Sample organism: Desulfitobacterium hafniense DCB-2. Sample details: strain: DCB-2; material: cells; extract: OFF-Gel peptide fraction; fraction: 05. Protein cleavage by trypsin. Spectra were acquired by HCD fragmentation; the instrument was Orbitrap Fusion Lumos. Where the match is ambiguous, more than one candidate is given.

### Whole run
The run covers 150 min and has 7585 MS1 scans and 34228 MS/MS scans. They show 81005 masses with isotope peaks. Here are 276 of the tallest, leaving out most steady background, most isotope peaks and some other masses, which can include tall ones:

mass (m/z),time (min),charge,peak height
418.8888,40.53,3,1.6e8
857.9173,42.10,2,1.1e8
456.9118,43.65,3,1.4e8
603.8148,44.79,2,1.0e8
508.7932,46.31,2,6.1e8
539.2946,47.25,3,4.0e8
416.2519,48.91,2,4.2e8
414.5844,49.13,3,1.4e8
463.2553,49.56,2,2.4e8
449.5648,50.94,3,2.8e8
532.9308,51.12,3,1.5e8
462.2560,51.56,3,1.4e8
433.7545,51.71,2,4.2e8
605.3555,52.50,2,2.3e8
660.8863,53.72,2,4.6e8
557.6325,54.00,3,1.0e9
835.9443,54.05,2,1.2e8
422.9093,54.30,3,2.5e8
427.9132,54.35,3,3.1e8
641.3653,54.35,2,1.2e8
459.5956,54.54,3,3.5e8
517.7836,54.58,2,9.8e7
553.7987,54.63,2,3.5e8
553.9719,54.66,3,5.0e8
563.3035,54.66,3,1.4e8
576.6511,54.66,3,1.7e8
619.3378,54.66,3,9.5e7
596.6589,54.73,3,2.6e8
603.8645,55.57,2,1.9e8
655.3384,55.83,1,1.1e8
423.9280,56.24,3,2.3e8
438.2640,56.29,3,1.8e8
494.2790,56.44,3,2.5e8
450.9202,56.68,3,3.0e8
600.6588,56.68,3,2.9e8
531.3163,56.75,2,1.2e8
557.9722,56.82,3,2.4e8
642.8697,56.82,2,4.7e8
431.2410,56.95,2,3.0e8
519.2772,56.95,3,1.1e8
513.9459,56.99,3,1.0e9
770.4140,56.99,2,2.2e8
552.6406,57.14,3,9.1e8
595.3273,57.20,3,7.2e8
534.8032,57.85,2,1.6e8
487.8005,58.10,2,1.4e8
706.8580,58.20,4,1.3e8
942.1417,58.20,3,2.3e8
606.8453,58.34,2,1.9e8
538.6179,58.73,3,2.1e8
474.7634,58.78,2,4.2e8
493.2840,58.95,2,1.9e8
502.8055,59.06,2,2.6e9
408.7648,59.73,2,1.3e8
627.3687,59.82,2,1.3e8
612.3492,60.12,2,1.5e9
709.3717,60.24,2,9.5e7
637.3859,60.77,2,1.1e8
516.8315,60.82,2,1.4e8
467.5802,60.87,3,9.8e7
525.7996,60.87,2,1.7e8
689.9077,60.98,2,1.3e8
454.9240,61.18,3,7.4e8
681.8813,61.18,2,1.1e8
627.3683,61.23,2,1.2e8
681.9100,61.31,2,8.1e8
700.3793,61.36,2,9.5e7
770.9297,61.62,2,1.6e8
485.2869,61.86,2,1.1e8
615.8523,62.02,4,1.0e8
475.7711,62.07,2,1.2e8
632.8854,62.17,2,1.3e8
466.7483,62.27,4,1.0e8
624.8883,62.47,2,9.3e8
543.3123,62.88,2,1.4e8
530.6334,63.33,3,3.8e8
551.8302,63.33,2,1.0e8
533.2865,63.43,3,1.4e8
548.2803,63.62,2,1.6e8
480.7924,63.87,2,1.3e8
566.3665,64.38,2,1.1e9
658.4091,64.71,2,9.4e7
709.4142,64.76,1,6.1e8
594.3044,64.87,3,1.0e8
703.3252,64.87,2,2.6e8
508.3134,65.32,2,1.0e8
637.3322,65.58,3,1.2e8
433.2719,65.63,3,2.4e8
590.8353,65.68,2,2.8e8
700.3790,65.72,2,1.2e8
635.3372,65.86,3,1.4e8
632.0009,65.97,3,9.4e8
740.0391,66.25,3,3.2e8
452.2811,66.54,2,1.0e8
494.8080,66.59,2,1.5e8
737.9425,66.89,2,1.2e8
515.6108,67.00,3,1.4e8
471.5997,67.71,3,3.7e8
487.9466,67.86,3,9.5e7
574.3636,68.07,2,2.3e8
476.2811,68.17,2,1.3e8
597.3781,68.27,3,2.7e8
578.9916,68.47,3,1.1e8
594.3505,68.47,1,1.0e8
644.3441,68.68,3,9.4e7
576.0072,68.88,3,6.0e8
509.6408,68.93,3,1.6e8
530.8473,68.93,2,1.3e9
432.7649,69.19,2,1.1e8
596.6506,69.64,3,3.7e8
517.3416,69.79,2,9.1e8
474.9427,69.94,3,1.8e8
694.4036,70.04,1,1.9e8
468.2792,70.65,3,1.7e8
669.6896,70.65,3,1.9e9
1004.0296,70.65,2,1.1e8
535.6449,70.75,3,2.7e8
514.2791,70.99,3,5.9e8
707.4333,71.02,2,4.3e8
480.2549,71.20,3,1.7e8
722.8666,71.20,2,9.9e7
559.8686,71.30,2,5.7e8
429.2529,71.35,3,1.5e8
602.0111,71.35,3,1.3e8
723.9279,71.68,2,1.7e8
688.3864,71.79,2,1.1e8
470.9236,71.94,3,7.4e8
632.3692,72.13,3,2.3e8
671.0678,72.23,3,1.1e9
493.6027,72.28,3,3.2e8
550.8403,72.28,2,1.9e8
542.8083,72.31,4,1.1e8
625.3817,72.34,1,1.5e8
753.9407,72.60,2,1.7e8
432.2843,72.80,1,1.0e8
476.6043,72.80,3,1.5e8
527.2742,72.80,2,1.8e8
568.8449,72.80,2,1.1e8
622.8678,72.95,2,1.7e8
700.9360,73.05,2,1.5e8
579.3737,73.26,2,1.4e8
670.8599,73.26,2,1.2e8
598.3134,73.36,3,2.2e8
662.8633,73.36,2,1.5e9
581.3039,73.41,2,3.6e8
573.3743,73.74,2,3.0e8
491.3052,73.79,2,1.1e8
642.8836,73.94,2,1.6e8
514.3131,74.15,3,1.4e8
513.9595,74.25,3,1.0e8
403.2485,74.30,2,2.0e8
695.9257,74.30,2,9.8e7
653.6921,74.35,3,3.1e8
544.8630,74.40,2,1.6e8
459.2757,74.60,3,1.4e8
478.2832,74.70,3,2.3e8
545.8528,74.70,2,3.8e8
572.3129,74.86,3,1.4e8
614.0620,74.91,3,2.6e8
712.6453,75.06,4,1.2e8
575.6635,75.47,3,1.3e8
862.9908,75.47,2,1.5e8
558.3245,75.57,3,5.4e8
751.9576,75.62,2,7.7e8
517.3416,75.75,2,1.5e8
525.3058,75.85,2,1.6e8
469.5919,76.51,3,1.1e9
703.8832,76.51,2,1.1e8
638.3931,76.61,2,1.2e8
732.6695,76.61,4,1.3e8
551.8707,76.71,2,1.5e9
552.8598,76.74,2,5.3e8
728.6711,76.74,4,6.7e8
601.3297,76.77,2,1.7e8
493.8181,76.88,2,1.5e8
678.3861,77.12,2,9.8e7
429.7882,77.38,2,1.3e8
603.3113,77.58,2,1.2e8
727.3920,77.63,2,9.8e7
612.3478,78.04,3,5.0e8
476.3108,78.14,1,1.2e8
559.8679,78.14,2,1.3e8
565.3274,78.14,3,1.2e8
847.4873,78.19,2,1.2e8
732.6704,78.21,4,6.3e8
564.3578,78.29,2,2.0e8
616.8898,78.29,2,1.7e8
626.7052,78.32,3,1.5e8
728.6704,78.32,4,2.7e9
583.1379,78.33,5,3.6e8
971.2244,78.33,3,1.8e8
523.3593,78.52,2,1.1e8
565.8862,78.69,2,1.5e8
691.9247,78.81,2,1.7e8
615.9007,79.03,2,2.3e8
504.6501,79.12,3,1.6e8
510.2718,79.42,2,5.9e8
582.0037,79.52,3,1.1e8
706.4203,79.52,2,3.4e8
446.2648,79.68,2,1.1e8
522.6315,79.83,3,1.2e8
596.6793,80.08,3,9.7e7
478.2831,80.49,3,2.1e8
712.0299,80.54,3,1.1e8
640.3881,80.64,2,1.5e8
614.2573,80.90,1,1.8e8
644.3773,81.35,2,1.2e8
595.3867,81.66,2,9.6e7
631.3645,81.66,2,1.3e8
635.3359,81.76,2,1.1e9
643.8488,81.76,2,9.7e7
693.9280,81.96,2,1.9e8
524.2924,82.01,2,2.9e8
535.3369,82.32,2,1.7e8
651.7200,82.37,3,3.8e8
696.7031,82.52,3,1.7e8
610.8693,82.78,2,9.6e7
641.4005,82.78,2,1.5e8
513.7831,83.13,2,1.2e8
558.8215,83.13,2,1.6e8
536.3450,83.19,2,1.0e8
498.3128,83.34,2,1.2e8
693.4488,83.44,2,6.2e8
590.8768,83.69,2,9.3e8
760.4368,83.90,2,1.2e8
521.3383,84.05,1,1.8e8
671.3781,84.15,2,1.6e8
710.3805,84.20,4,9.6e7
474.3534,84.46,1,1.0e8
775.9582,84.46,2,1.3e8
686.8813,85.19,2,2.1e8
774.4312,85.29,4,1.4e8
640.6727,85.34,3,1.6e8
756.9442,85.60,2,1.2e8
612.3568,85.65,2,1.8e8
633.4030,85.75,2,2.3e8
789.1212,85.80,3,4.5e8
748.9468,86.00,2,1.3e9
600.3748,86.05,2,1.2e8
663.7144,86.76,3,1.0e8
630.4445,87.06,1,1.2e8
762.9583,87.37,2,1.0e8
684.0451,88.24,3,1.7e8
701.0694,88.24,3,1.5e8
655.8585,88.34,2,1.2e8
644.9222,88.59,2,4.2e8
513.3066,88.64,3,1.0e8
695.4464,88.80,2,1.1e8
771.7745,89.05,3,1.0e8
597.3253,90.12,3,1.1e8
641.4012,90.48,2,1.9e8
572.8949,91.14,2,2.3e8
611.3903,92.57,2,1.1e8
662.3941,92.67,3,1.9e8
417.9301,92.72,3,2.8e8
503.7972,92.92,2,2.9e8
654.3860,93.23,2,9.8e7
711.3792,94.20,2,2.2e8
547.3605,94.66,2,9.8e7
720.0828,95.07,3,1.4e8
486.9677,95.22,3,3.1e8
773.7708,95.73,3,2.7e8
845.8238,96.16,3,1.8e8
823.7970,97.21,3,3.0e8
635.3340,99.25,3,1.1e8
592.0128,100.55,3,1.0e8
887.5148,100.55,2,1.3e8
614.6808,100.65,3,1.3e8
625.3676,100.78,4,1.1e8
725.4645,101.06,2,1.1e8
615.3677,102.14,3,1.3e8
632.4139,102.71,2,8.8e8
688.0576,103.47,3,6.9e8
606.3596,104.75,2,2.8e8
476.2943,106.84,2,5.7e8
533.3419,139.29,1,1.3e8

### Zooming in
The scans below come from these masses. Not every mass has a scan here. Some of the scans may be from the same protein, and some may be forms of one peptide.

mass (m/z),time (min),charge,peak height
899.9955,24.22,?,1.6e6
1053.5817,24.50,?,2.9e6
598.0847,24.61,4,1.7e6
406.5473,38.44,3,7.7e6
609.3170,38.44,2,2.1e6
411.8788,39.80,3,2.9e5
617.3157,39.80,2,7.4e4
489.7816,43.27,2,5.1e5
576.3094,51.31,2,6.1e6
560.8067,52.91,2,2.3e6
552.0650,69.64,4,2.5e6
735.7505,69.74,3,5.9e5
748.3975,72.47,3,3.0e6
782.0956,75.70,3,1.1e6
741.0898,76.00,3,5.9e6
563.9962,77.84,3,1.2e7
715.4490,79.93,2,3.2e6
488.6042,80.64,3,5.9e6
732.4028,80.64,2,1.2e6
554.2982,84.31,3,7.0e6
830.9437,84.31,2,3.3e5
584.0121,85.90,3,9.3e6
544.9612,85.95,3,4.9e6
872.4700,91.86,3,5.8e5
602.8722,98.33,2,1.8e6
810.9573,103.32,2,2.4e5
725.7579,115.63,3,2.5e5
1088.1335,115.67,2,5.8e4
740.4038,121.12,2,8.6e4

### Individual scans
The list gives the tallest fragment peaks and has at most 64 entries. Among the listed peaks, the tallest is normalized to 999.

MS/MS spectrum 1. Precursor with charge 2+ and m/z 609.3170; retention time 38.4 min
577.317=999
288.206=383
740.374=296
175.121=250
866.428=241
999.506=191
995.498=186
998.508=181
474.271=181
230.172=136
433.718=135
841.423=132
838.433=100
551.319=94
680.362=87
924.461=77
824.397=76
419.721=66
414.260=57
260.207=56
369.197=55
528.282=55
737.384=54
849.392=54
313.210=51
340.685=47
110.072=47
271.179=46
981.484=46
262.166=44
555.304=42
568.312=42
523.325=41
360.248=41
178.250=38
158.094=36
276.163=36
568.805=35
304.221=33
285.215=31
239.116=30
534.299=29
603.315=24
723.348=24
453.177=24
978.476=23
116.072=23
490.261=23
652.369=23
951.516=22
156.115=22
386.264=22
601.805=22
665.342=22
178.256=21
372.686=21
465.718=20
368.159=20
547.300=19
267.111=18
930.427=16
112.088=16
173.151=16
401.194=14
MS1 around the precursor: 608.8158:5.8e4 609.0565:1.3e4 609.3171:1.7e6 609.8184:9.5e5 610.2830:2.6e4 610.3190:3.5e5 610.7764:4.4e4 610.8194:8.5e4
ID: [TMT6plex]-M[Oxidation]THEGEIR, probability 0.99
Protein: Metal dependent phosphohydrolase (Dhaf_3336, B8G2K4)
Labelled peaks: 110.072 imm. H, 112.088 imm. R-NH3, 158.094 y1-NH3+, 175.121 y1+, 230.172 cleaved tag, 271.179 y2-NH3+, 288.206 y2+, 368.159 internal THE, 372.686 b4++, 401.194 b5++, 414.260 b2-CH4SO+, 453.177 internal HEGE, 465.718 b6++, 474.271 y4+, 551.319 b3-CH4SO+, 577.317 p-CH4SO++, 603.315 y5+, 680.362 b4-CH4SO+, 723.348 y6-NH3+, 737.384 b5-CH4SO+, 740.374 y6+, 824.397 y7-NH3+, 841.423 y7+, 866.428 b6-CH4SO+, 930.427 b6+

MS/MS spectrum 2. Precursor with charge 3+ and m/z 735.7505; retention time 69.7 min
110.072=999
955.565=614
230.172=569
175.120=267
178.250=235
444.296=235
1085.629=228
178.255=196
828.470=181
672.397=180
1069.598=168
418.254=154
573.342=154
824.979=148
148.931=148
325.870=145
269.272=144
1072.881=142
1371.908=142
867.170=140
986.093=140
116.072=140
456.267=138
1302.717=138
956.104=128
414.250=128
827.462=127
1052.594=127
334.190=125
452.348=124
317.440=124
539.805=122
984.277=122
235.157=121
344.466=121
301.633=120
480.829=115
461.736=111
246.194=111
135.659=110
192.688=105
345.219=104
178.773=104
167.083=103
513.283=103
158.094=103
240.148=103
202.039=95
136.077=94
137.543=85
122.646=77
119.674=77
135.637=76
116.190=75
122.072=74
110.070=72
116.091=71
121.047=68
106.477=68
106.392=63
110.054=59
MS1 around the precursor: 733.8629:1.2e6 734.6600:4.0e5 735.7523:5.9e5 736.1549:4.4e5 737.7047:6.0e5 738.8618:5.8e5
ID: [TMT6plex]-RPEEAVTTHPSVVEAVVR, probability 0.90
Protein: 4Fe-4S ferredoxin-type domain-containing protein (Dhaf_0829, B8FX06)
Labelled peaks: 110.072 imm. H, 158.094 y1-NH3+, 175.120 y1+, 230.172 cleaved tag, 444.296 y4+, 456.267 b6++, 573.342 y5+, 955.565 y9+

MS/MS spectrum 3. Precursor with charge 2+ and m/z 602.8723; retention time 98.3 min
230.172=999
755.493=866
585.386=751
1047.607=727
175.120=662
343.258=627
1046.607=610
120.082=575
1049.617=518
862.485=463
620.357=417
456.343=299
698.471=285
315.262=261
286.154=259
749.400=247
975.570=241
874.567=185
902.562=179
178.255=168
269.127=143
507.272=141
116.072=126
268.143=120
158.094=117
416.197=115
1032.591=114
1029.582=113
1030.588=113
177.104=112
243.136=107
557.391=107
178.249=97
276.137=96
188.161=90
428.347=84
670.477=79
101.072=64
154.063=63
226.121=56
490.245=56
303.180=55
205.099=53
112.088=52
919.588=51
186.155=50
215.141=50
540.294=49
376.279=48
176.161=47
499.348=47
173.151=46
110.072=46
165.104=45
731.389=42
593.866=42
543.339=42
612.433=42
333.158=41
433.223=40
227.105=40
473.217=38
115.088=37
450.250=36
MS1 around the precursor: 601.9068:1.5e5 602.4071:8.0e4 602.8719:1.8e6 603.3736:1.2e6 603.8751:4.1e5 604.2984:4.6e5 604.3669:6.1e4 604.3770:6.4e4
ID: [TMT6plex]-LIELGFQR, probability 0.99
Protein: D-alanine--D-alanine ligase (ddl, B8FWD5)
Labelled peaks: 101.072 imm. Q, 112.088 imm. R-NH3, 120.082 imm. F, 158.094 y1-NH3+, 175.120 y1+, 177.104 internal GF-CO, 205.099 internal GF, 215.141 internal IE-CO, 230.172 cleaved tag, 243.136 internal IE, 276.137 internal FQ, 286.154 y2-NH3+, 303.180 y2+, 315.262 a1+, 333.158 internal GFQ, 343.258 b1+, 428.347 a2+, 433.223 y3-NH3+, 450.250 y3+, 456.343 b2+, 490.245 y4-NH3+, 507.272 y4+, 557.391 a3+, 585.386 b3+, 593.866 p-H2O++, 620.357 y5+, 670.477 a4+, 698.471 b4+, 731.389 y6-H2O+, 749.400 y6+, 755.493 b5+, 862.485 y7+, 874.567 a6+, 902.562 b6+

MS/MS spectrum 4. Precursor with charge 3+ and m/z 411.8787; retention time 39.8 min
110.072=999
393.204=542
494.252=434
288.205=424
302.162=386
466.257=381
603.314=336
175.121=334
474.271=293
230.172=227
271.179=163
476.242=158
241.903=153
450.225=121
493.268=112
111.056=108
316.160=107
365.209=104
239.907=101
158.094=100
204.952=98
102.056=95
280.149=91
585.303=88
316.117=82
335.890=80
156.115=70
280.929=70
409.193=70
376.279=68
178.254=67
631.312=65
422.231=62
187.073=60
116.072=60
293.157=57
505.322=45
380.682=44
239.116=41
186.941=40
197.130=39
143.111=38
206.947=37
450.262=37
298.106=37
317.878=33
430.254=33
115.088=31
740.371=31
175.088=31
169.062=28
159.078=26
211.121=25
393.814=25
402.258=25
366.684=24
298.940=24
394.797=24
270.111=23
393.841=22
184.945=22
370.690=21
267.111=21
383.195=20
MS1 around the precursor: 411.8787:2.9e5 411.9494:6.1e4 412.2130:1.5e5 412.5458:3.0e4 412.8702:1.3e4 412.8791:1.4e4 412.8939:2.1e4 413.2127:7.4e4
Against scan 1, the neutral mass is about 15.99 Da heavier. Recurring here: that scan's y1+, y2+, y4+, y5+ and y6+. Moved by the same mass, divided by the ion's charge: scan 1's b4++ to 380.682, b5++ to 409.193.
ID: [TMT6plex]-M[Dioxidation]THEGEIR, probability 0.90
Protein: Metal dependent phosphohydrolase (Dhaf_3336, B8G2K4)
Labelled peaks: 102.056 imm. E, 110.072 imm. H, 158.094 y1-NH3+, 159.078 internal EG-CO, 169.062 internal EG-H2O, 175.121 y1+, 187.073 internal EG, 211.121 internal TH-CO, 230.172 cleaved tag, 239.116 internal TH, 267.111 internal HE, 271.179 y2-NH3+, 288.205 y2+, 293.157 y5-H2O++, 298.106 internal EGE-H2O, 302.162 y5++, 316.117 internal EGE, 316.160 b3++, 365.209 a1+, 370.690 y6++, 380.682 b4++, 393.204 b1+, 409.193 b5++, 466.257 a2+, 474.271 y4+, 476.242 b2-H2O+, 494.252 b2+, 585.303 y5-H2O+, 603.314 y5+, 631.312 b3+, 740.371 y6+

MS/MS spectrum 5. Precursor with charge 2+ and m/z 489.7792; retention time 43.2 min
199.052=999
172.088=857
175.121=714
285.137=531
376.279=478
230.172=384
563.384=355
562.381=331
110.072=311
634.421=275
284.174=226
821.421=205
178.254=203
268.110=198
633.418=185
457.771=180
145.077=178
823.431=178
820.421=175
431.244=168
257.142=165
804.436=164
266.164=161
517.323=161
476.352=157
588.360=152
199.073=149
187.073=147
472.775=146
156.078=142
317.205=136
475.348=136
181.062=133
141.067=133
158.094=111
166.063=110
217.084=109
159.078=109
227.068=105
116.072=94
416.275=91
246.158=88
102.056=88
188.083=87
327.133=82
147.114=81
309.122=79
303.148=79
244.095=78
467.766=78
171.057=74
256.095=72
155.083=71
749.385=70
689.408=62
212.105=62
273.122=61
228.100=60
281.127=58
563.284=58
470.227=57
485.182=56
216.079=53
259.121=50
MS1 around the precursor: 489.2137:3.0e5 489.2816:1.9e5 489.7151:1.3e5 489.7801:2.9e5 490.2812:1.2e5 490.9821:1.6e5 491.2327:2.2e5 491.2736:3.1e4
ID: no reliable match

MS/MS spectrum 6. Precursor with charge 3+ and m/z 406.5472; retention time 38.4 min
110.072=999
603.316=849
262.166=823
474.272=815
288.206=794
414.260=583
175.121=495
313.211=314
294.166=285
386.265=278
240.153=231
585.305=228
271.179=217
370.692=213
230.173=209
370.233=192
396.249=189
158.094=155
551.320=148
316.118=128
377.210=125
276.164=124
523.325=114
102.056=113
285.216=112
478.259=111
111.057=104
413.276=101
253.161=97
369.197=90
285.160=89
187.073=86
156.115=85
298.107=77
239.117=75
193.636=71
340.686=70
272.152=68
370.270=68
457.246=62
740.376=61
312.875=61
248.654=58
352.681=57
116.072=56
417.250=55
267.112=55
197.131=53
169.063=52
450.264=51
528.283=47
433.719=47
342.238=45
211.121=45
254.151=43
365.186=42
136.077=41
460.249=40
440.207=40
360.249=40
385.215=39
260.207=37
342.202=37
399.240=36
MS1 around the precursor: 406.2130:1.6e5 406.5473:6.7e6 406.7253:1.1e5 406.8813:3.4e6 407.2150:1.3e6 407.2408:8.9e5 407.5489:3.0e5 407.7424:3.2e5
The same neutral mass as scan 1, in a different charge state and at about the same time. The peaks in common include scan 1's y1+, y2+, y4+, y5+ and y6+.
ID: [TMT6plex]-M[Oxidation]THEGEIR, probability 0.99
Protein: Metal dependent phosphohydrolase (Dhaf_3336, B8G2K4)
Labelled peaks: 102.056 imm. E, 110.072 imm. H, 158.094 y1-NH3+, 169.063 internal EG-H2O, 175.121 y1+, 187.073 internal EG, 211.121 internal TH-CO, 230.173 cleaved tag, 239.117 internal TH, 267.112 internal HE, 271.179 y2-NH3+, 288.206 y2+, 298.107 internal EGE-H2O, 316.118 internal EGE, 370.692 y6++, 377.210 b1+, 385.215 p-CH4SO+++, 399.240 y3-H2O+, 414.260 b2-CH4SO+, 417.250 y3+, 450.264 a2+, 457.246 y4-NH3+, 460.249 b2-H2O+, 474.272 y4+, 478.259 b2+, 551.320 b3-CH4SO+, 585.305 y5-H2O+, 603.316 y5+, 740.376 y6+

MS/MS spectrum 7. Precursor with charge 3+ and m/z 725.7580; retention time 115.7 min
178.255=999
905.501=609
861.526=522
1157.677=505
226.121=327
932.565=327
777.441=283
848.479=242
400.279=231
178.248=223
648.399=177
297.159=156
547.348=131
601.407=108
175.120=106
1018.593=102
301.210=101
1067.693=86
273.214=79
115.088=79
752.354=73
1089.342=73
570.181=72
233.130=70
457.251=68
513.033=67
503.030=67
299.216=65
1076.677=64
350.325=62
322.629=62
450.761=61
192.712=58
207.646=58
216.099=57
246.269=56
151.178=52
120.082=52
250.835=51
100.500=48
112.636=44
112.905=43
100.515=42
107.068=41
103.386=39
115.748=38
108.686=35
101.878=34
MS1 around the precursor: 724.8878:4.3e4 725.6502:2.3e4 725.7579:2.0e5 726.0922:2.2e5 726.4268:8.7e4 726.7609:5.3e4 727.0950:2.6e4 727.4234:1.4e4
ID: [TMT6plex]-AVFTEAGLPQAPYITVLR, probability 0.99
Protein: D-alanine--D-alanine ligase (ddl, B8FWD5)
Labelled peaks: 120.082 imm. F, 175.120 y1+, 226.121 internal PQ, 273.214 a1+, 297.159 internal PQA, 301.210 b1+, 400.279 b2+, 547.348 b3+, 601.407 y5+, 648.399 b4+, 777.441 b5+, 848.479 b6+, 861.526 y7+, 905.501 b7+, 932.565 y8+, 1018.593 b8+, 1157.677 y10+

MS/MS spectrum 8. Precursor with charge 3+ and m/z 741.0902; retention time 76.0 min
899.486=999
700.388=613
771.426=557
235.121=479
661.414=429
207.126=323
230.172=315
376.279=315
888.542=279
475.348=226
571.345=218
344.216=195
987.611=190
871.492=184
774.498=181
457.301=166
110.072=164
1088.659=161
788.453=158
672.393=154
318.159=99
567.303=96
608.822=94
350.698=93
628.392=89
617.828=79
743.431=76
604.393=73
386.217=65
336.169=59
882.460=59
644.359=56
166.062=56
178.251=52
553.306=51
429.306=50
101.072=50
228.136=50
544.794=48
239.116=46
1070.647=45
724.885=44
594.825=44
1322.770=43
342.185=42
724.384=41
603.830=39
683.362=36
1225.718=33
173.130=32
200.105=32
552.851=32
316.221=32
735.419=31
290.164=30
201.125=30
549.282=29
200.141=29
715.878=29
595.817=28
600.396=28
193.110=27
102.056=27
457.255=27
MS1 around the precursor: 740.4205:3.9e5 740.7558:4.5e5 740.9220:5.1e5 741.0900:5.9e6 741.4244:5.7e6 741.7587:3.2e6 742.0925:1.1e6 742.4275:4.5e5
ID: [TMT6plex]-NLNEAQPHTVNLGEVK[TMT6plex], probability 0.99
Protein: Metal dependent phosphohydrolase (Dhaf_3336, B8G2K4)
Labelled peaks: 101.072 imm. Q, 102.056 imm. E, 110.072 imm. H, 173.130 internal TV-CO, 200.105 internal AQ, 200.141 internal LN-CO, 201.125 internal TV, 207.126 internal PH-CO, 228.136 internal LN, 230.172 cleaved tag, 235.121 internal PH, 239.116 internal HT, 316.221 a1+, 318.159 internal PHT-H2O, 336.169 internal PHT, 344.216 b1+, 376.279 y1+, 429.306 a2+, 457.301 b2+, 475.348 y2+, 549.282 internal PHTVN, 567.303 b8++, 571.345 b3+, 604.393 y3+, 608.822 b9-H2O++, 617.828 b9++, 661.414 y4+, 672.393 a4+, 683.362 b4-NH3+, 700.388 b4+, 724.384 b11++, 724.885 b11++ isotope, 735.419 p-NH3+++, 743.431 a5+, 771.426 b5+, 774.498 y5+, 871.492 a6+, 882.460 b6-NH3+, 888.542 y6+, 899.486 b6+, 987.611 y7+, 1070.647 y8-H2O+, 1088.659 y8+, 1225.718 y9+, 1322.770 y10+

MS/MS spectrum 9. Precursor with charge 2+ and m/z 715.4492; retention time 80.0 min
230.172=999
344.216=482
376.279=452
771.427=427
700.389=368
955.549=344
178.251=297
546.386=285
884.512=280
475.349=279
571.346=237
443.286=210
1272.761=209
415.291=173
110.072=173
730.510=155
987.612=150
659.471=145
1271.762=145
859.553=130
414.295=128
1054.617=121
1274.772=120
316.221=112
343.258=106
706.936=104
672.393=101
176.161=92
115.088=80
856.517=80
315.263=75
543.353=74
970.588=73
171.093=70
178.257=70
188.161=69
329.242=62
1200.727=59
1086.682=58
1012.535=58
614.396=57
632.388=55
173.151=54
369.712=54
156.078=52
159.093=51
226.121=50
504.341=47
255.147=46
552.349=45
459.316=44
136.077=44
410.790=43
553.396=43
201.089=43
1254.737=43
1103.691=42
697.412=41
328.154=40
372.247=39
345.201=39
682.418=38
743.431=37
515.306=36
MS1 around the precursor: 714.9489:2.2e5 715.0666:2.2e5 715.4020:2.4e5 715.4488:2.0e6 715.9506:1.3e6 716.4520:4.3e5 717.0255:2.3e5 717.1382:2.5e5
ID: [TMT6plex]-NVQEALAVK[TMT6plex], probability 0.99
Protein: Methyltransferase type 12 (Dhaf_4464, B8FVR5)
Labelled peaks: 201.089 internal EA, 230.172 cleaved tag, 316.221 a1+, 344.216 b1+, 376.279 y1+, 415.291 a2+, 443.286 b2+, 475.349 y2+, 543.353 a3+, 546.386 y3+, 571.346 b3+, 659.471 y4+, 672.393 a4+, 700.389 b4+, 706.936 p-NH3++, 730.510 y5+, 743.431 a5+, 771.427 b5+, 856.517 a6+, 859.553 y6+, 884.512 b6+, 955.549 b7+, 970.588 y7-NH3+, 987.612 y7+, 1054.617 b8+, 1086.682 y8+

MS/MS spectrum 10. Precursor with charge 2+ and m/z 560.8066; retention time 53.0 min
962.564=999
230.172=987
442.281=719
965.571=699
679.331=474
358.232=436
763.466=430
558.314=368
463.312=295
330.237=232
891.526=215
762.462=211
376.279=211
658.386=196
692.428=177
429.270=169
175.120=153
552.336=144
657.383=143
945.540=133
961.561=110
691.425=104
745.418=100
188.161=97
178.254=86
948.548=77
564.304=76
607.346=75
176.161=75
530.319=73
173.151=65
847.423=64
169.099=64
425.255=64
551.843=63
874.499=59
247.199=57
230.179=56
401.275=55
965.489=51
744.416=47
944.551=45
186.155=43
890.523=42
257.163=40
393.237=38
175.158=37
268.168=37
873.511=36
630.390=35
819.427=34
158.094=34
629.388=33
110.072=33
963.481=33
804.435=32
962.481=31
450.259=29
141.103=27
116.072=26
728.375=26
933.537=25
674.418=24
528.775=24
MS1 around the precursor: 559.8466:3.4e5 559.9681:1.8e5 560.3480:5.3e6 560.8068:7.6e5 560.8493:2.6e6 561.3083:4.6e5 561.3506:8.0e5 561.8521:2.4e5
ID: [TMT6plex]-YGNDPAVR, probability 0.99
Protein: Helicase domain protein (Dhaf_0637, B8FV56)
Labelled peaks: 158.094 y1-NH3+, 175.120 y1+, 230.172 cleaved tag, 257.163 y2-NH3+, 393.237 b1+, 425.255 y4-NH3+, 442.281 y4+, 450.259 b2+, 564.304 b3+, 679.331 b4+, 728.375 y7+, 819.427 a6+, 847.423 b6+

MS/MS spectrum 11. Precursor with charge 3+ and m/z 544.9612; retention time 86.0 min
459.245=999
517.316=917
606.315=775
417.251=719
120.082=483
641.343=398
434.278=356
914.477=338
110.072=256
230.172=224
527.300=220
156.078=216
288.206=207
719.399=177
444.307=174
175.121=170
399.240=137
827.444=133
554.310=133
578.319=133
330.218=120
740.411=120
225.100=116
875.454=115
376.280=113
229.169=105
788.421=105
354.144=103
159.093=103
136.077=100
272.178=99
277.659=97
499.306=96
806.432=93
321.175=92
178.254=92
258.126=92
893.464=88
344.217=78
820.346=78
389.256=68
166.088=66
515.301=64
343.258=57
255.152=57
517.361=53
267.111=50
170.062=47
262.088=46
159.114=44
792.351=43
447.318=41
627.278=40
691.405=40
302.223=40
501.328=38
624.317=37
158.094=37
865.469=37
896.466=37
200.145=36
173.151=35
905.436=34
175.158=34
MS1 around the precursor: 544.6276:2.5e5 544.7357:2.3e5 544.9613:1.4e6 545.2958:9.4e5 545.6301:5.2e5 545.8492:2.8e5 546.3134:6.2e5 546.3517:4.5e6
ID: [TMT6plex]-NDFISSVSHELR, probability 0.99
Protein: histidine kinase (Dhaf_2194, B8FSL7)
Labelled peaks: 110.072 imm. H, 120.082 imm. F, 158.094 y1-NH3+, 175.121 y1+, 225.100 internal SH, 230.172 cleaved tag, 267.111 internal HE, 277.659 y4++, 288.206 y2+, 321.175 y5++, 344.217 b1+, 354.144 internal SHE, 399.240 y3-H2O+, 417.251 y3+, 459.245 b2+, 554.310 y4+, 578.319 a3+, 606.315 b3+, 624.317 y5-NH3+, 641.343 y5+, 691.405 a4+, 719.399 b4+, 740.411 y6+, 788.421 b5-H2O+, 806.432 b5+, 827.444 y7+, 865.469 a6+, 875.454 b6-H2O+, 893.464 b6+, 896.466 y8-H2O+, 914.477 y8+

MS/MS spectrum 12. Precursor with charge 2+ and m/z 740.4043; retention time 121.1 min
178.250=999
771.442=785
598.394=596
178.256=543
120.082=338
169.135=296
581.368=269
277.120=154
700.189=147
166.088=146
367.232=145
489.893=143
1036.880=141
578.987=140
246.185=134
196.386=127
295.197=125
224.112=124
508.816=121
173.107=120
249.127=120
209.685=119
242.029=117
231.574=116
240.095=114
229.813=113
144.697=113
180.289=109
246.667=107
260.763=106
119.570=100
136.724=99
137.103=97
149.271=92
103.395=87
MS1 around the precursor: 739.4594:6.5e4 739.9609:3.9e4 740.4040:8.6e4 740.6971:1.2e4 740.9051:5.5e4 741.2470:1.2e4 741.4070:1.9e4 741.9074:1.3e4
ID: unassigned

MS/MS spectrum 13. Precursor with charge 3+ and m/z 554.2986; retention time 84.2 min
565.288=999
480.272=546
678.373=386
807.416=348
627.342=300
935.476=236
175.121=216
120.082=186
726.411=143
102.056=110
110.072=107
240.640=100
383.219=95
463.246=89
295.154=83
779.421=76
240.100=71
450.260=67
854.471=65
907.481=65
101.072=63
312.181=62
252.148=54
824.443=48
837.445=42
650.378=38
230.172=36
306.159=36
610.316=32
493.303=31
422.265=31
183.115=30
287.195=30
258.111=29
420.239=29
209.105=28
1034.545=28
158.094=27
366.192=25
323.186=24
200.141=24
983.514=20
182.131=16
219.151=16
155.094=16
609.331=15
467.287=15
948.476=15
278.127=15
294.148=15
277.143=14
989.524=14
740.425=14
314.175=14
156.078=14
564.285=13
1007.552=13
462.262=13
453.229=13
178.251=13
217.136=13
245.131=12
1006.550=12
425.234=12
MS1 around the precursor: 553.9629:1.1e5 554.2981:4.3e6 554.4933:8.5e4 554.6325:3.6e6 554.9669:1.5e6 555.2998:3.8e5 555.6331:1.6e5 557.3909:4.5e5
ID: [TMT6plex]-GYDIEQVFPAHR, probability 0.99
Protein: Beta-lactamase domain protein (Dhaf_1013, B8FYI6)
Labelled peaks: 101.072 imm. Q, 102.056 imm. E, 110.072 imm. H, 120.082 imm. F, 158.094 y1-NH3+, 175.121 y1+, 209.105 internal AH, 217.136 internal FP-CO, 230.172 cleaved tag, 240.100 internal EQ-H2O, 240.640 y4++, 245.131 internal FP, 258.111 internal EQ, 287.195 b1+, 295.154 y2-NH3+, 306.159 internal PAH, 312.181 y2+, 314.175 y5++, 366.192 y3-NH3+, 383.219 y3+, 422.265 a2+, 450.260 b2+, 453.229 internal FPAH, 462.262 y4-H2O+, 463.246 y4-NH3+, 480.272 y4+, 565.288 b3+, 610.316 y5-NH3+, 627.342 y5+, 650.378 a4+, 678.373 b4+, 726.411 y6+, 779.421 a5+, 807.416 b5+, 837.445 y7-NH3+, 854.471 y7+, 907.481 a6+, 935.476 b6+, 983.514 y8+, 1006.550 a7+, 1007.552 a7+ isotope, 1034.545 b7+

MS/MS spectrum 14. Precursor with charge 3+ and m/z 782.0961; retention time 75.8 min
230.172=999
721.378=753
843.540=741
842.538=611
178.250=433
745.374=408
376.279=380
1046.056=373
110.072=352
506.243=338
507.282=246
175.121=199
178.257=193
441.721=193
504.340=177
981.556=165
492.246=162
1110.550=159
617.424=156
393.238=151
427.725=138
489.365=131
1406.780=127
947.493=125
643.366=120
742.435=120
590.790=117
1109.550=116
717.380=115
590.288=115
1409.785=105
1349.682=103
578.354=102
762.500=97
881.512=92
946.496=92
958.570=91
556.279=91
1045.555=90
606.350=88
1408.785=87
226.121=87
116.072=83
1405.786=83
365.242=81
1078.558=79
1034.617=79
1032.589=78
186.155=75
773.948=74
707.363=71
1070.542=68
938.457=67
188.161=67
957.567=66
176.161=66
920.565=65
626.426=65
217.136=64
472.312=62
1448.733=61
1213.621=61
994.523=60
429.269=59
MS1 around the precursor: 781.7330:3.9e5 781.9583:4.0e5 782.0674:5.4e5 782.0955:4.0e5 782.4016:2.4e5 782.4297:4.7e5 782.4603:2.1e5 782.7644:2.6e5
ID: [TMT6plex]-GGQSGEHEVSLNSASSVLK[TMT6plex], probability 0.99
Protein: D-alanine--D-alanine ligase (ddl, B8FWD5)
Labelled peaks: 110.072 imm. H, 230.172 cleaved tag, 376.279 y1+, 441.721 b7++, 489.365 y2+, 506.243 b8++, 590.288 b10-H2O++, 590.790 b10-H2O++ isotope, 717.380 a6+, 745.374 b6+, 762.500 y5+, 920.565 y7+, 1034.617 y8+, 1110.550 b9+

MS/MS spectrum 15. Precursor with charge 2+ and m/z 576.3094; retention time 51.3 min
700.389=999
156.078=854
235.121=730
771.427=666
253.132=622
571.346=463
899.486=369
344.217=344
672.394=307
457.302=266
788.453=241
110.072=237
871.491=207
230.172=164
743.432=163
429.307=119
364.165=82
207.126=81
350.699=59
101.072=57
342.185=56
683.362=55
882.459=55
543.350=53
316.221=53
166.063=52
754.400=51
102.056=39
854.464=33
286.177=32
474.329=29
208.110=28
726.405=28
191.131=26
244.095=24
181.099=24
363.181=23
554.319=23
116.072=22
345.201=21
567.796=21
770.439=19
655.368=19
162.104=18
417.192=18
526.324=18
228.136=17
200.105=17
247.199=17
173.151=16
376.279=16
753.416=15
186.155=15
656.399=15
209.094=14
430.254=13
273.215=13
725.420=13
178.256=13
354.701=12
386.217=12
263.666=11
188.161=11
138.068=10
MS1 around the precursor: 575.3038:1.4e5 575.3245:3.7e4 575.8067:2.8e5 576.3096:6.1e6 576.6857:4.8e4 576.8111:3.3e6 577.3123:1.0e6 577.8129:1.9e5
Relative to scan 8, this peptide measures about 1069.64 Da lighter. The peaks in common include scan 8's b1+, b2+, b3+, b4+, b5+ and b6+. Shifted by that mass: scan 8's y9+ to 156.078 (y1+ here), y10+ to 253.132 (y2+ here).
ID: [TMT6plex]-NLNEAQPH, probability 0.99
Protein: Metal dependent phosphohydrolase (Dhaf_3336, B8G2K4)
Labelled peaks: 101.072 imm. Q, 102.056 imm. E, 110.072 imm. H, 138.068 y1-H2O+, 156.078 y1+, 200.105 internal AQ, 228.136 internal LN, 230.172 cleaved tag, 235.121 y2-H2O+, 244.095 internal NE, 253.132 y2+, 316.221 a1+, 344.217 b1+, 363.181 y3-H2O+, 364.165 y3-NH3+, 429.307 a2+, 457.302 b2+, 543.350 a3+, 554.319 b3-NH3+, 567.796 p-NH3++, 571.346 b3+, 672.394 a4+, 683.362 b4-NH3+, 700.389 b4+, 743.432 a5+, 753.416 b5-H2O+, 754.400 b5-NH3+, 771.427 b5+, 871.491 a6+, 882.459 b6-NH3+, 899.486 b6+

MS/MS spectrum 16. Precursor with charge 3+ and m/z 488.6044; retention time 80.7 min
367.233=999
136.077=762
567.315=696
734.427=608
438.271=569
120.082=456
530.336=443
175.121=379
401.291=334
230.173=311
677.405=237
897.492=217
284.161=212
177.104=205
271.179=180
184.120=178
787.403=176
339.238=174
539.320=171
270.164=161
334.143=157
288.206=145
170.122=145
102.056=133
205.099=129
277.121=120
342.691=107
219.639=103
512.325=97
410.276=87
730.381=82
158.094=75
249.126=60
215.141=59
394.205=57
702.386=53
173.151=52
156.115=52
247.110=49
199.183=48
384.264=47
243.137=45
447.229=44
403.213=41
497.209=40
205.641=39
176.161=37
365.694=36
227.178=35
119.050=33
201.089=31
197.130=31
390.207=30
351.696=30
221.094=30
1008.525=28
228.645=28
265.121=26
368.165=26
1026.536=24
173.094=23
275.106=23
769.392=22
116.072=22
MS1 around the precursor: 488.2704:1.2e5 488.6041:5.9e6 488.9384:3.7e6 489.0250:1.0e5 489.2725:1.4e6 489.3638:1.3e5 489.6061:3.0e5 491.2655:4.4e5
ID: [TMT6plex]-HAEYGFEILR, probability 0.99
Protein: Metal dependent phosphohydrolase (Dhaf_3336, B8G2K4)
Labelled peaks: 102.056 imm. E, 120.082 imm. F, 136.077 imm. Y, 158.094 y1-NH3+, 173.094 internal AE-CO, 175.121 y1+, 177.104 internal GF-CO, 184.120 b1++, 199.183 internal IL-CO, 201.089 internal AE, 205.099 internal GF, 215.141 internal EI-CO, 219.639 b2++, 221.094 internal YG, 227.178 internal IL, 230.173 cleaved tag, 243.137 internal EI, 249.126 internal FE-CO, 271.179 y2-NH3+, 277.121 internal FE, 284.161 b3++, 288.206 y2+, 334.143 internal GFE, 339.238 a1+, 365.694 b4++, 367.233 b1+, 368.165 internal YGF, 384.264 y3-NH3+, 390.207 internal FEI, 394.205 b5++, 401.291 y3+, 410.276 a2+, 438.271 b2+, 447.229 internal GFEI, 497.209 internal EYGF, 512.325 y4-H2O+, 530.336 y4+, 539.320 a3+, 567.315 b3+, 677.405 y5+, 702.386 a4+, 730.381 b4+, 734.427 y6+, 769.392 b5-H2O+, 787.403 b5+, 897.492 y7+, 1008.525 y8-H2O+, 1026.536 y8+

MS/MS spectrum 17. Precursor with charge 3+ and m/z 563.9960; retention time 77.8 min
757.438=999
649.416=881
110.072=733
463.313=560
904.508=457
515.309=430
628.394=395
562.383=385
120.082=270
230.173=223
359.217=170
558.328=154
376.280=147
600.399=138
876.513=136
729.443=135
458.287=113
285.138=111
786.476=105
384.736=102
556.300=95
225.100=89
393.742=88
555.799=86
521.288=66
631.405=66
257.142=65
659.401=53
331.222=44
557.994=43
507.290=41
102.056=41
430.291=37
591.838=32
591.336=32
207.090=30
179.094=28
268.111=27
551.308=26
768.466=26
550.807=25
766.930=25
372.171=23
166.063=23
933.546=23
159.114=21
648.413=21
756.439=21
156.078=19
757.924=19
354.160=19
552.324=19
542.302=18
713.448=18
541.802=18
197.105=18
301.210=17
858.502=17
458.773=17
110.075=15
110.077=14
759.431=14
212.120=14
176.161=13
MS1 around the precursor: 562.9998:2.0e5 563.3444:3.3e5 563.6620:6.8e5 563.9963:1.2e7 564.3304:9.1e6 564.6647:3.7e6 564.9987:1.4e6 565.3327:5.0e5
ID: [TMT6plex]-EVGIEFHSVSK[TMT6plex], probability 0.99
Protein: Aminotransferase class I and II (Dhaf_3098, B8G060)
Labelled peaks: 102.056 imm. E, 110.072 imm. H, 120.082 imm. F, 197.105 internal HS-CO, 207.090 internal HS-H2O, 225.100 internal HS, 230.173 cleaved tag, 257.142 internal FH-CO, 285.138 internal FH, 331.222 a1+, 354.160 internal FHS-H2O, 359.217 b1+, 372.171 internal FHS, 376.280 y1+, 384.736 y5-H2O++, 393.742 y5++, 430.291 a2+, 458.287 b2+, 463.313 y2+, 515.309 b3+, 521.288 b7++, 555.799 b8-H2O++, 556.300 b8-H2O++ isotope, 557.994 p-H2O+++, 562.383 y3+, 600.399 a4+, 628.394 b4+, 631.405 y4-H2O+, 649.416 y4+, 729.443 a5+, 757.438 b5+, 768.466 y5-H2O+, 786.476 y5+, 876.513 a6+, 904.508 b6+, 933.546 y6+

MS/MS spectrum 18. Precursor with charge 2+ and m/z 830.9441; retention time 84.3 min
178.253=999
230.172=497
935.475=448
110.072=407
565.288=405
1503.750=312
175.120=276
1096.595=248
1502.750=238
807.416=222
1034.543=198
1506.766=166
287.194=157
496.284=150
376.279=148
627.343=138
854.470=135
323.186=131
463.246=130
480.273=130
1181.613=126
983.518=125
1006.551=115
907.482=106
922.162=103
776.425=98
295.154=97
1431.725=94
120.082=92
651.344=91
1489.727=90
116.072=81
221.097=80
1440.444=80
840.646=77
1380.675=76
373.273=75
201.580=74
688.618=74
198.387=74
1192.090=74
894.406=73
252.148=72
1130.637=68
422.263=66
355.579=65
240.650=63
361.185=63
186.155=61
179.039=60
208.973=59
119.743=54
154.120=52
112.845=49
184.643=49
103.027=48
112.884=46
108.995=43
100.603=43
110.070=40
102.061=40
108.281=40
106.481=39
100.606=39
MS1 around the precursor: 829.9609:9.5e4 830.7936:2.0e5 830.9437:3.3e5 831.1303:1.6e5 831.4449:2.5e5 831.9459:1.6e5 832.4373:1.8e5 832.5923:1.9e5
Same neutral mass as scan 13, in a different charge state and at about the same time. Recurring here: scan 13's b5+, b6+, b7+, y1+, y4+, y5+, y7+ and y8+.
ID: [TMT6plex]-GYDIEQVFPAHR, probability 0.99
Protein: Beta-lactamase domain protein (Dhaf_1013, B8FYI6)
Labelled peaks: 110.072 imm. H, 120.082 imm. F, 175.120 y1+, 230.172 cleaved tag, 287.194 b1+, 295.154 y2-NH3+, 422.263 a2+, 463.246 y4-NH3+, 480.273 y4+, 565.288 b3+, 627.343 y5+, 807.416 b5+, 854.470 y7+, 907.482 a6+, 935.475 b6+, 983.518 y8+, 1006.551 a7+, 1034.543 b7+, 1096.595 y9+, 1181.613 b8+

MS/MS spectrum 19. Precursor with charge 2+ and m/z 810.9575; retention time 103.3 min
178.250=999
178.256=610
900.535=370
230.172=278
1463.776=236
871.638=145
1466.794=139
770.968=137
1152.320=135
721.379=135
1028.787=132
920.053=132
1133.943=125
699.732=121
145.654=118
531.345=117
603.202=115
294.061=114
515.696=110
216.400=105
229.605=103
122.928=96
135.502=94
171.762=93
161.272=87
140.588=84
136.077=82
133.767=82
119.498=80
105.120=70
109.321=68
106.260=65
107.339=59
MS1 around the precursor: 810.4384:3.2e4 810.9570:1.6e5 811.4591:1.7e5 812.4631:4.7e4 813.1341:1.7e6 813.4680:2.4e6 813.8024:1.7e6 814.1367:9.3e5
ID: [TMT6plex]-AASFDGLTNILNR, probability 0.60
Protein: Diguanylate cyclase (Dhaf_1751, B8FPY3), if the peptide is right
Labelled peaks: 230.172 cleaved tag, 721.379 b5+, 900.535 y8+

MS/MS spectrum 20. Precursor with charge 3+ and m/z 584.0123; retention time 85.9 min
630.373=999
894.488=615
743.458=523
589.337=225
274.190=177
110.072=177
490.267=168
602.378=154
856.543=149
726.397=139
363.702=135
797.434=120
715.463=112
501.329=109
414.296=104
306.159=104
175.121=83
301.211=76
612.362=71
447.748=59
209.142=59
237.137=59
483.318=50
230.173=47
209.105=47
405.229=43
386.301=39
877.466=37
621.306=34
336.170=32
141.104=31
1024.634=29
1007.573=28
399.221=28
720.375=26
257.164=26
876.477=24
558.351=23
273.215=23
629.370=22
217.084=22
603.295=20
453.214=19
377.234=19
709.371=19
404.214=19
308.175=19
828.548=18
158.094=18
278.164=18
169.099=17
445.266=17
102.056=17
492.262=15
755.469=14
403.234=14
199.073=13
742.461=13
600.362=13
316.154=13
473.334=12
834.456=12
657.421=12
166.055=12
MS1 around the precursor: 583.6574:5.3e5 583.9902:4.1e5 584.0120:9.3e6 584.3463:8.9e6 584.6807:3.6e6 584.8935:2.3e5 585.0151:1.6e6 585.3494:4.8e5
ID: [TMT6plex]-AISEIIPAHVSEVR, probability 0.99
Protein: Helicase domain protein (Dhaf_0637, B8FV56)
Labelled peaks: 102.056 imm. E, 110.072 imm. H, 141.104 internal PA-CO, 158.094 y1-NH3+, 169.099 internal PA, 175.121 y1+, 199.073 internal SE-H2O, 209.105 internal AH, 209.142 internal HV-CO, 217.084 internal SE, 230.173 cleaved tag, 237.137 internal HV, 257.164 y2-NH3+, 273.215 a1+, 274.190 y2+, 301.211 b1+, 306.159 internal PAH, 308.175 internal AHV, 316.154 internal VSE, 363.702 y6++, 386.301 a2+, 399.221 y7++, 403.234 y3+, 405.229 internal PAHV, 414.296 b2+, 447.748 y8++, 453.214 internal HVSE, 473.334 a3+, 483.318 b3-H2O+, 490.267 y4+, 492.262 internal PAHVS, 501.329 b3+, 589.337 y5+, 602.378 a4+, 612.362 b4-H2O+, 621.306 internal PAHVSE, 630.373 b4+, 709.371 y6-NH3+, 715.463 a5+, 726.397 y6+, 743.458 b5+, 797.434 y7+, 828.548 a6+, 856.543 b6+, 876.477 y8-H2O+, 877.466 y8-NH3+, 894.488 y8+, 1007.573 y9+, 1024.634 b8+

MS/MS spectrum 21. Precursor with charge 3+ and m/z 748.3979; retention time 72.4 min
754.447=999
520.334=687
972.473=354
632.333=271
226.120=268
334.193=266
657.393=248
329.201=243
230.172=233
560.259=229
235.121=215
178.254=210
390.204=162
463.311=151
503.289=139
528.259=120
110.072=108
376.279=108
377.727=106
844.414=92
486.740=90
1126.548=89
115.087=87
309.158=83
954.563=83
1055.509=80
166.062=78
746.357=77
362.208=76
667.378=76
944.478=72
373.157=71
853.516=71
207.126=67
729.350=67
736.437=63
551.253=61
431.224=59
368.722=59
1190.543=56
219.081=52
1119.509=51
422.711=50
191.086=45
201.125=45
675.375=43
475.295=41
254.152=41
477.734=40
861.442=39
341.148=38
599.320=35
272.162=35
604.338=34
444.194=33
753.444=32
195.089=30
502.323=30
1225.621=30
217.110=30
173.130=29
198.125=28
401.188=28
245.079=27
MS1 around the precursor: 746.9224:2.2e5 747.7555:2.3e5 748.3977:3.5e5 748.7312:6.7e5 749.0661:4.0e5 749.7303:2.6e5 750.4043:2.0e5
ID: [TMT6plex]-C[Carbamidomethyl]IEDPQM[Oxidation]AVTVPHGSK[TMT6plex], probability 0.99
Protein: Methyltransferase type 12 (Dhaf_4464, B8FVR5)
Labelled peaks: 110.072 imm. H, 173.130 internal VT-CO, 191.086 internal M[Oxidation]A-CO, 195.089 internal HG, 198.125 internal PQ-CO, 201.125 internal VT, 207.126 internal PH-CO, 219.081 internal M[Oxidation]A, 226.120 internal PQ, 230.172 cleaved tag, 235.121 internal PH, 245.079 internal ED, 254.152 internal AVT-H2O, 272.162 internal AVT, 329.201 y4++, 334.193 internal VPH, 341.148 internal DPQ, 362.208 a1+, 368.722 y5-H2O++, 373.157 internal PQM[Oxidation], 376.279 y1+, 377.727 y5++, 390.204 b1+, 444.194 internal PQM[Oxidation]A, 463.311 y2+, 475.295 a2+, 502.323 y3-H2O+, 503.289 b2+, 520.334 y3+, 604.338 a3+, 632.333 b3+, 657.393 y4+, 729.350 b4-H2O+, 736.437 y5-H2O+, 754.447 y5+, 844.414 b5+, 853.516 y6+, 944.478 a6+, 954.563 y7+, 972.473 b6+, 1055.509 b7-CH4SO+, 1119.509 b7+, 1126.548 b8-CH4SO+, 1190.543 b8+, 1225.621 b9-CH4SO+

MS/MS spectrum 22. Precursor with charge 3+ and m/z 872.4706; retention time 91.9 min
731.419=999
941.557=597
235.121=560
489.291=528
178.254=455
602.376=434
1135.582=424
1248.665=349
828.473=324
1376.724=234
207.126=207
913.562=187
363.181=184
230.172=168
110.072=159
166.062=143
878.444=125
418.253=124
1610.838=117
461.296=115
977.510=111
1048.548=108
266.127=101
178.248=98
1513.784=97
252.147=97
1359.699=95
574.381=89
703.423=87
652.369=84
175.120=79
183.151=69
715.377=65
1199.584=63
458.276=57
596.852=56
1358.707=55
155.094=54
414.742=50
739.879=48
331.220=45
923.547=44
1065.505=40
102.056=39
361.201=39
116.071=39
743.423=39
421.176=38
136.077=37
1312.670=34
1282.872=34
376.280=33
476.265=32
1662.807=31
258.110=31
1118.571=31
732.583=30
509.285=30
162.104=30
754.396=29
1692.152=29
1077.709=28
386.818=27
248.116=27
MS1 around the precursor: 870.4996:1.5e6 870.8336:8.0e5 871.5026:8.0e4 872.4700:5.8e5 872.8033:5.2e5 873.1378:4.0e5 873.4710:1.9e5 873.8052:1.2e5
ID: [TMT6plex]-TSAIEPLPHQISAVYQEM[Oxidation]LSR, probability 0.98
Protein: Helicase domain protein (Dhaf_0637, B8FV56)
Labelled peaks: 102.056 imm. E, 110.072 imm. H, 136.077 imm. Y, 175.120 y1+, 207.126 internal PH-CO, 230.172 cleaved tag, 235.121 internal PH, 258.110 internal QE, 266.127 internal HQ, 331.220 b1+, 363.181 internal PHQ, 418.253 b2+, 421.176 internal YQE, 458.276 y4-CH4SO+, 461.296 a3+, 476.265 internal LPHQ, 489.291 b3+, 574.381 a4+, 602.376 b4+, 652.369 b10++, 703.423 a5+, 715.377 y6-CH4SO+, 731.419 b5+, 743.423 b12-H2O++, 828.473 b6+, 878.444 y7-CH4SO+, 913.562 a7+, 923.547 b7-H2O+, 941.557 b7+, 977.510 y8-CH4SO+, 1048.548 y9-CH4SO+, 1135.582 y10-CH4SO+, 1199.584 y10+, 1248.665 y11-CH4SO+, 1312.670 y11+, 1376.724 y12-CH4SO+, 1513.784 y13-CH4SO+, 1610.838 y14-CH4SO+

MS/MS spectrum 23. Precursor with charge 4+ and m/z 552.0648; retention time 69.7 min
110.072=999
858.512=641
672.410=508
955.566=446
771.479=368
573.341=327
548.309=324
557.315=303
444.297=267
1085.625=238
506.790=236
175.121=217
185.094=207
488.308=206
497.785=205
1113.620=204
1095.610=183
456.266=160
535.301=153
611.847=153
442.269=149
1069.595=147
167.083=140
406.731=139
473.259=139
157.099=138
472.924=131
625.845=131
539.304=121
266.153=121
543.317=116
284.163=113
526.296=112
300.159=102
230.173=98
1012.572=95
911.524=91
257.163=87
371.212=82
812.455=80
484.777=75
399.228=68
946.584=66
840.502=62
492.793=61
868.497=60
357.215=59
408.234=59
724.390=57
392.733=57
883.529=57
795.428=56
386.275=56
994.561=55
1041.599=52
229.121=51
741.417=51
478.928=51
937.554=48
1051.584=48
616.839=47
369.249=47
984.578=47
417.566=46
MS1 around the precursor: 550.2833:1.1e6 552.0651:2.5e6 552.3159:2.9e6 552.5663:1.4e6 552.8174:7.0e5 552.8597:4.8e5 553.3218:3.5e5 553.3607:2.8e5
The same neutral mass as scan 2, at another charge and at about the same time. Shared peaks include scan 2's b6++, y1+, y4+, y5+ and y9+.
ID: [TMT6plex]-RPEEAVTTHPSVVEAVVR, probability 0.99
Protein: 4Fe-4S ferredoxin-type domain-containing protein (Dhaf_0829, B8FX06)
Labelled peaks: 110.072 imm. H, 157.099 internal PS-CO, 167.083 internal PS-H2O, 175.121 y1+, 185.094 internal PS, 229.121 internal VE, 230.173 cleaved tag, 257.163 y2-NH3+, 266.153 internal PSV-H2O, 284.163 internal PSV, 300.159 internal EAV, 371.212 b4++, 386.275 b1+, 399.228 internal VVEA, 406.731 b5++, 417.566 b9+++, 444.297 y4+, 456.266 b6++, 478.928 b11+++, 497.785 b7-H2O++, 506.790 b7++, 548.309 b8-H2O++, 557.315 b8++, 573.341 y5+, 616.839 b9-H2O++, 625.845 b9++, 672.410 y6+, 724.390 b4-NH3+, 741.417 b4+, 771.479 y7+, 795.428 b5-NH3+, 812.455 b5+, 840.502 y8-H2O+, 858.512 y8+, 883.529 a6+, 911.524 b6+, 937.554 y9-H2O+, 955.566 y9+, 984.578 a7+, 994.561 b7-H2O+, 1012.572 b7+, 1085.625 a8+, 1095.610 b8-H2O+, 1113.620 b8+

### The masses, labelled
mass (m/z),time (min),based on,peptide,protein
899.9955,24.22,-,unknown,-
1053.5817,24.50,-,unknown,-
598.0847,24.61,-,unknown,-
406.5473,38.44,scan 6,[TMT6plex]-M[Oxidation]THEGEIR,Metal dependent phosphohydrolase (B8G2K4)
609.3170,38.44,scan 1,[TMT6plex]-M[Oxidation]THEGEIR,Metal dependent phosphohydrolase (B8G2K4)
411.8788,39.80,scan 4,[TMT6plex]-M[Dioxidation]THEGEIR,Metal dependent phosphohydrolase (B8G2K4)
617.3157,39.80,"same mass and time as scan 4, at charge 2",[TMT6plex]-M[Dioxidation]THEGEIR,Metal dependent phosphohydrolase (B8G2K4)
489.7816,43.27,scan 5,unknown,-
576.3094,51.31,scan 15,[TMT6plex]-NLNEAQPH,Metal dependent phosphohydrolase (B8G2K4)
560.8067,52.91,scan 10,[TMT6plex]-YGNDPAVR,Helicase domain protein (B8FV56)
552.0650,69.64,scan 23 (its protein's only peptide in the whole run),[TMT6plex]-RPEEAVTTHPSVVEAVVR,4Fe-4S ferredoxin-type domain-containing protein (B8FX06) (rests on one peptide)
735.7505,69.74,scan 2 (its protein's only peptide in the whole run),[TMT6plex]-RPEEAVTTHPSVVEAVVR,4Fe-4S ferredoxin-type domain-containing protein (B8FX06) (rests on one peptide)
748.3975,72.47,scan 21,[TMT6plex]-C[Carbamidomethyl]IEDPQM[Oxidation]AVTVPHGSK[TMT6plex],Methyltransferase type 12 (B8FVR5)
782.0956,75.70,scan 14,[TMT6plex]-GGQSGEHEVSLNSASSVLK[TMT6plex],ddl
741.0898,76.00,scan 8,[TMT6plex]-NLNEAQPHTVNLGEVK[TMT6plex],Metal dependent phosphohydrolase (B8G2K4)
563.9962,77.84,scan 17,[TMT6plex]-EVGIEFHSVSK[TMT6plex],Aminotransferase class I and II (B8G060)
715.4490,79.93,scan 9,[TMT6plex]-NVQEALAVK[TMT6plex],Methyltransferase type 12 (B8FVR5)
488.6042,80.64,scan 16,[TMT6plex]-HAEYGFEILR,Metal dependent phosphohydrolase (B8G2K4)
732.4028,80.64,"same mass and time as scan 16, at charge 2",[TMT6plex]-HAEYGFEILR,Metal dependent phosphohydrolase (B8G2K4)
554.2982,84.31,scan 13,[TMT6plex]-GYDIEQVFPAHR,Beta-lactamase domain protein (B8FYI6)
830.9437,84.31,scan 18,[TMT6plex]-GYDIEQVFPAHR,Beta-lactamase domain protein (B8FYI6)
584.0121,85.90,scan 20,[TMT6plex]-AISEIIPAHVSEVR,Helicase domain protein (B8FV56)
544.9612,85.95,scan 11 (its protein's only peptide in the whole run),[TMT6plex]-NDFISSVSHELR,histidine kinase (B8FSL7) (rests on one peptide)
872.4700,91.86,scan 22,[TMT6plex]-TSAIEPLPHQISAVYQEM[Oxidation]LSR,Helicase domain protein (B8FV56)
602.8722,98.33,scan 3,[TMT6plex]-LIELGFQR,ddl
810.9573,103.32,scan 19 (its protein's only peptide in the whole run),[TMT6plex]-AASFDGLTNILNR (uncertain),"Diguanylate cyclase (B8FPY3), if the peptide is right (rests on one peptide)"
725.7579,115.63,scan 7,[TMT6plex]-AVFTEAGLPQAPYITVLR,ddl
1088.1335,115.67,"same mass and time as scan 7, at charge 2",[TMT6plex]-AVFTEAGLPQAPYITVLR,ddl
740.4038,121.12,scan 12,unknown,-

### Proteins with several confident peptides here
- Scans 1, 4, 6, 8, 15 and 16: 4 peptides of Metal dependent phosphohydrolase (Dhaf_3336, B8G2K4). These scans cover residues 84-99, 193-202 and 326-333 of its 356 residues.
- Scans 3, 7 and 14: 3 peptides of D-alanine--D-alanine ligase (ddl, B8FWD5). These scans cover residues 11-29, 141-158 and 343-350 of its 361 residues.
- Scans 9 and 21: 2 peptides of Methyltransferase type 12 (Dhaf_4464, B8FVR5). These scans cover residues 340-355 and 412-420 of its 543 residues.
- Scans 10, 20 and 22: 3 peptides of Helicase domain protein (Dhaf_0637, B8FV56). These scans cover residues 100-120, 660-667 and 913-926 of its 1168 residues.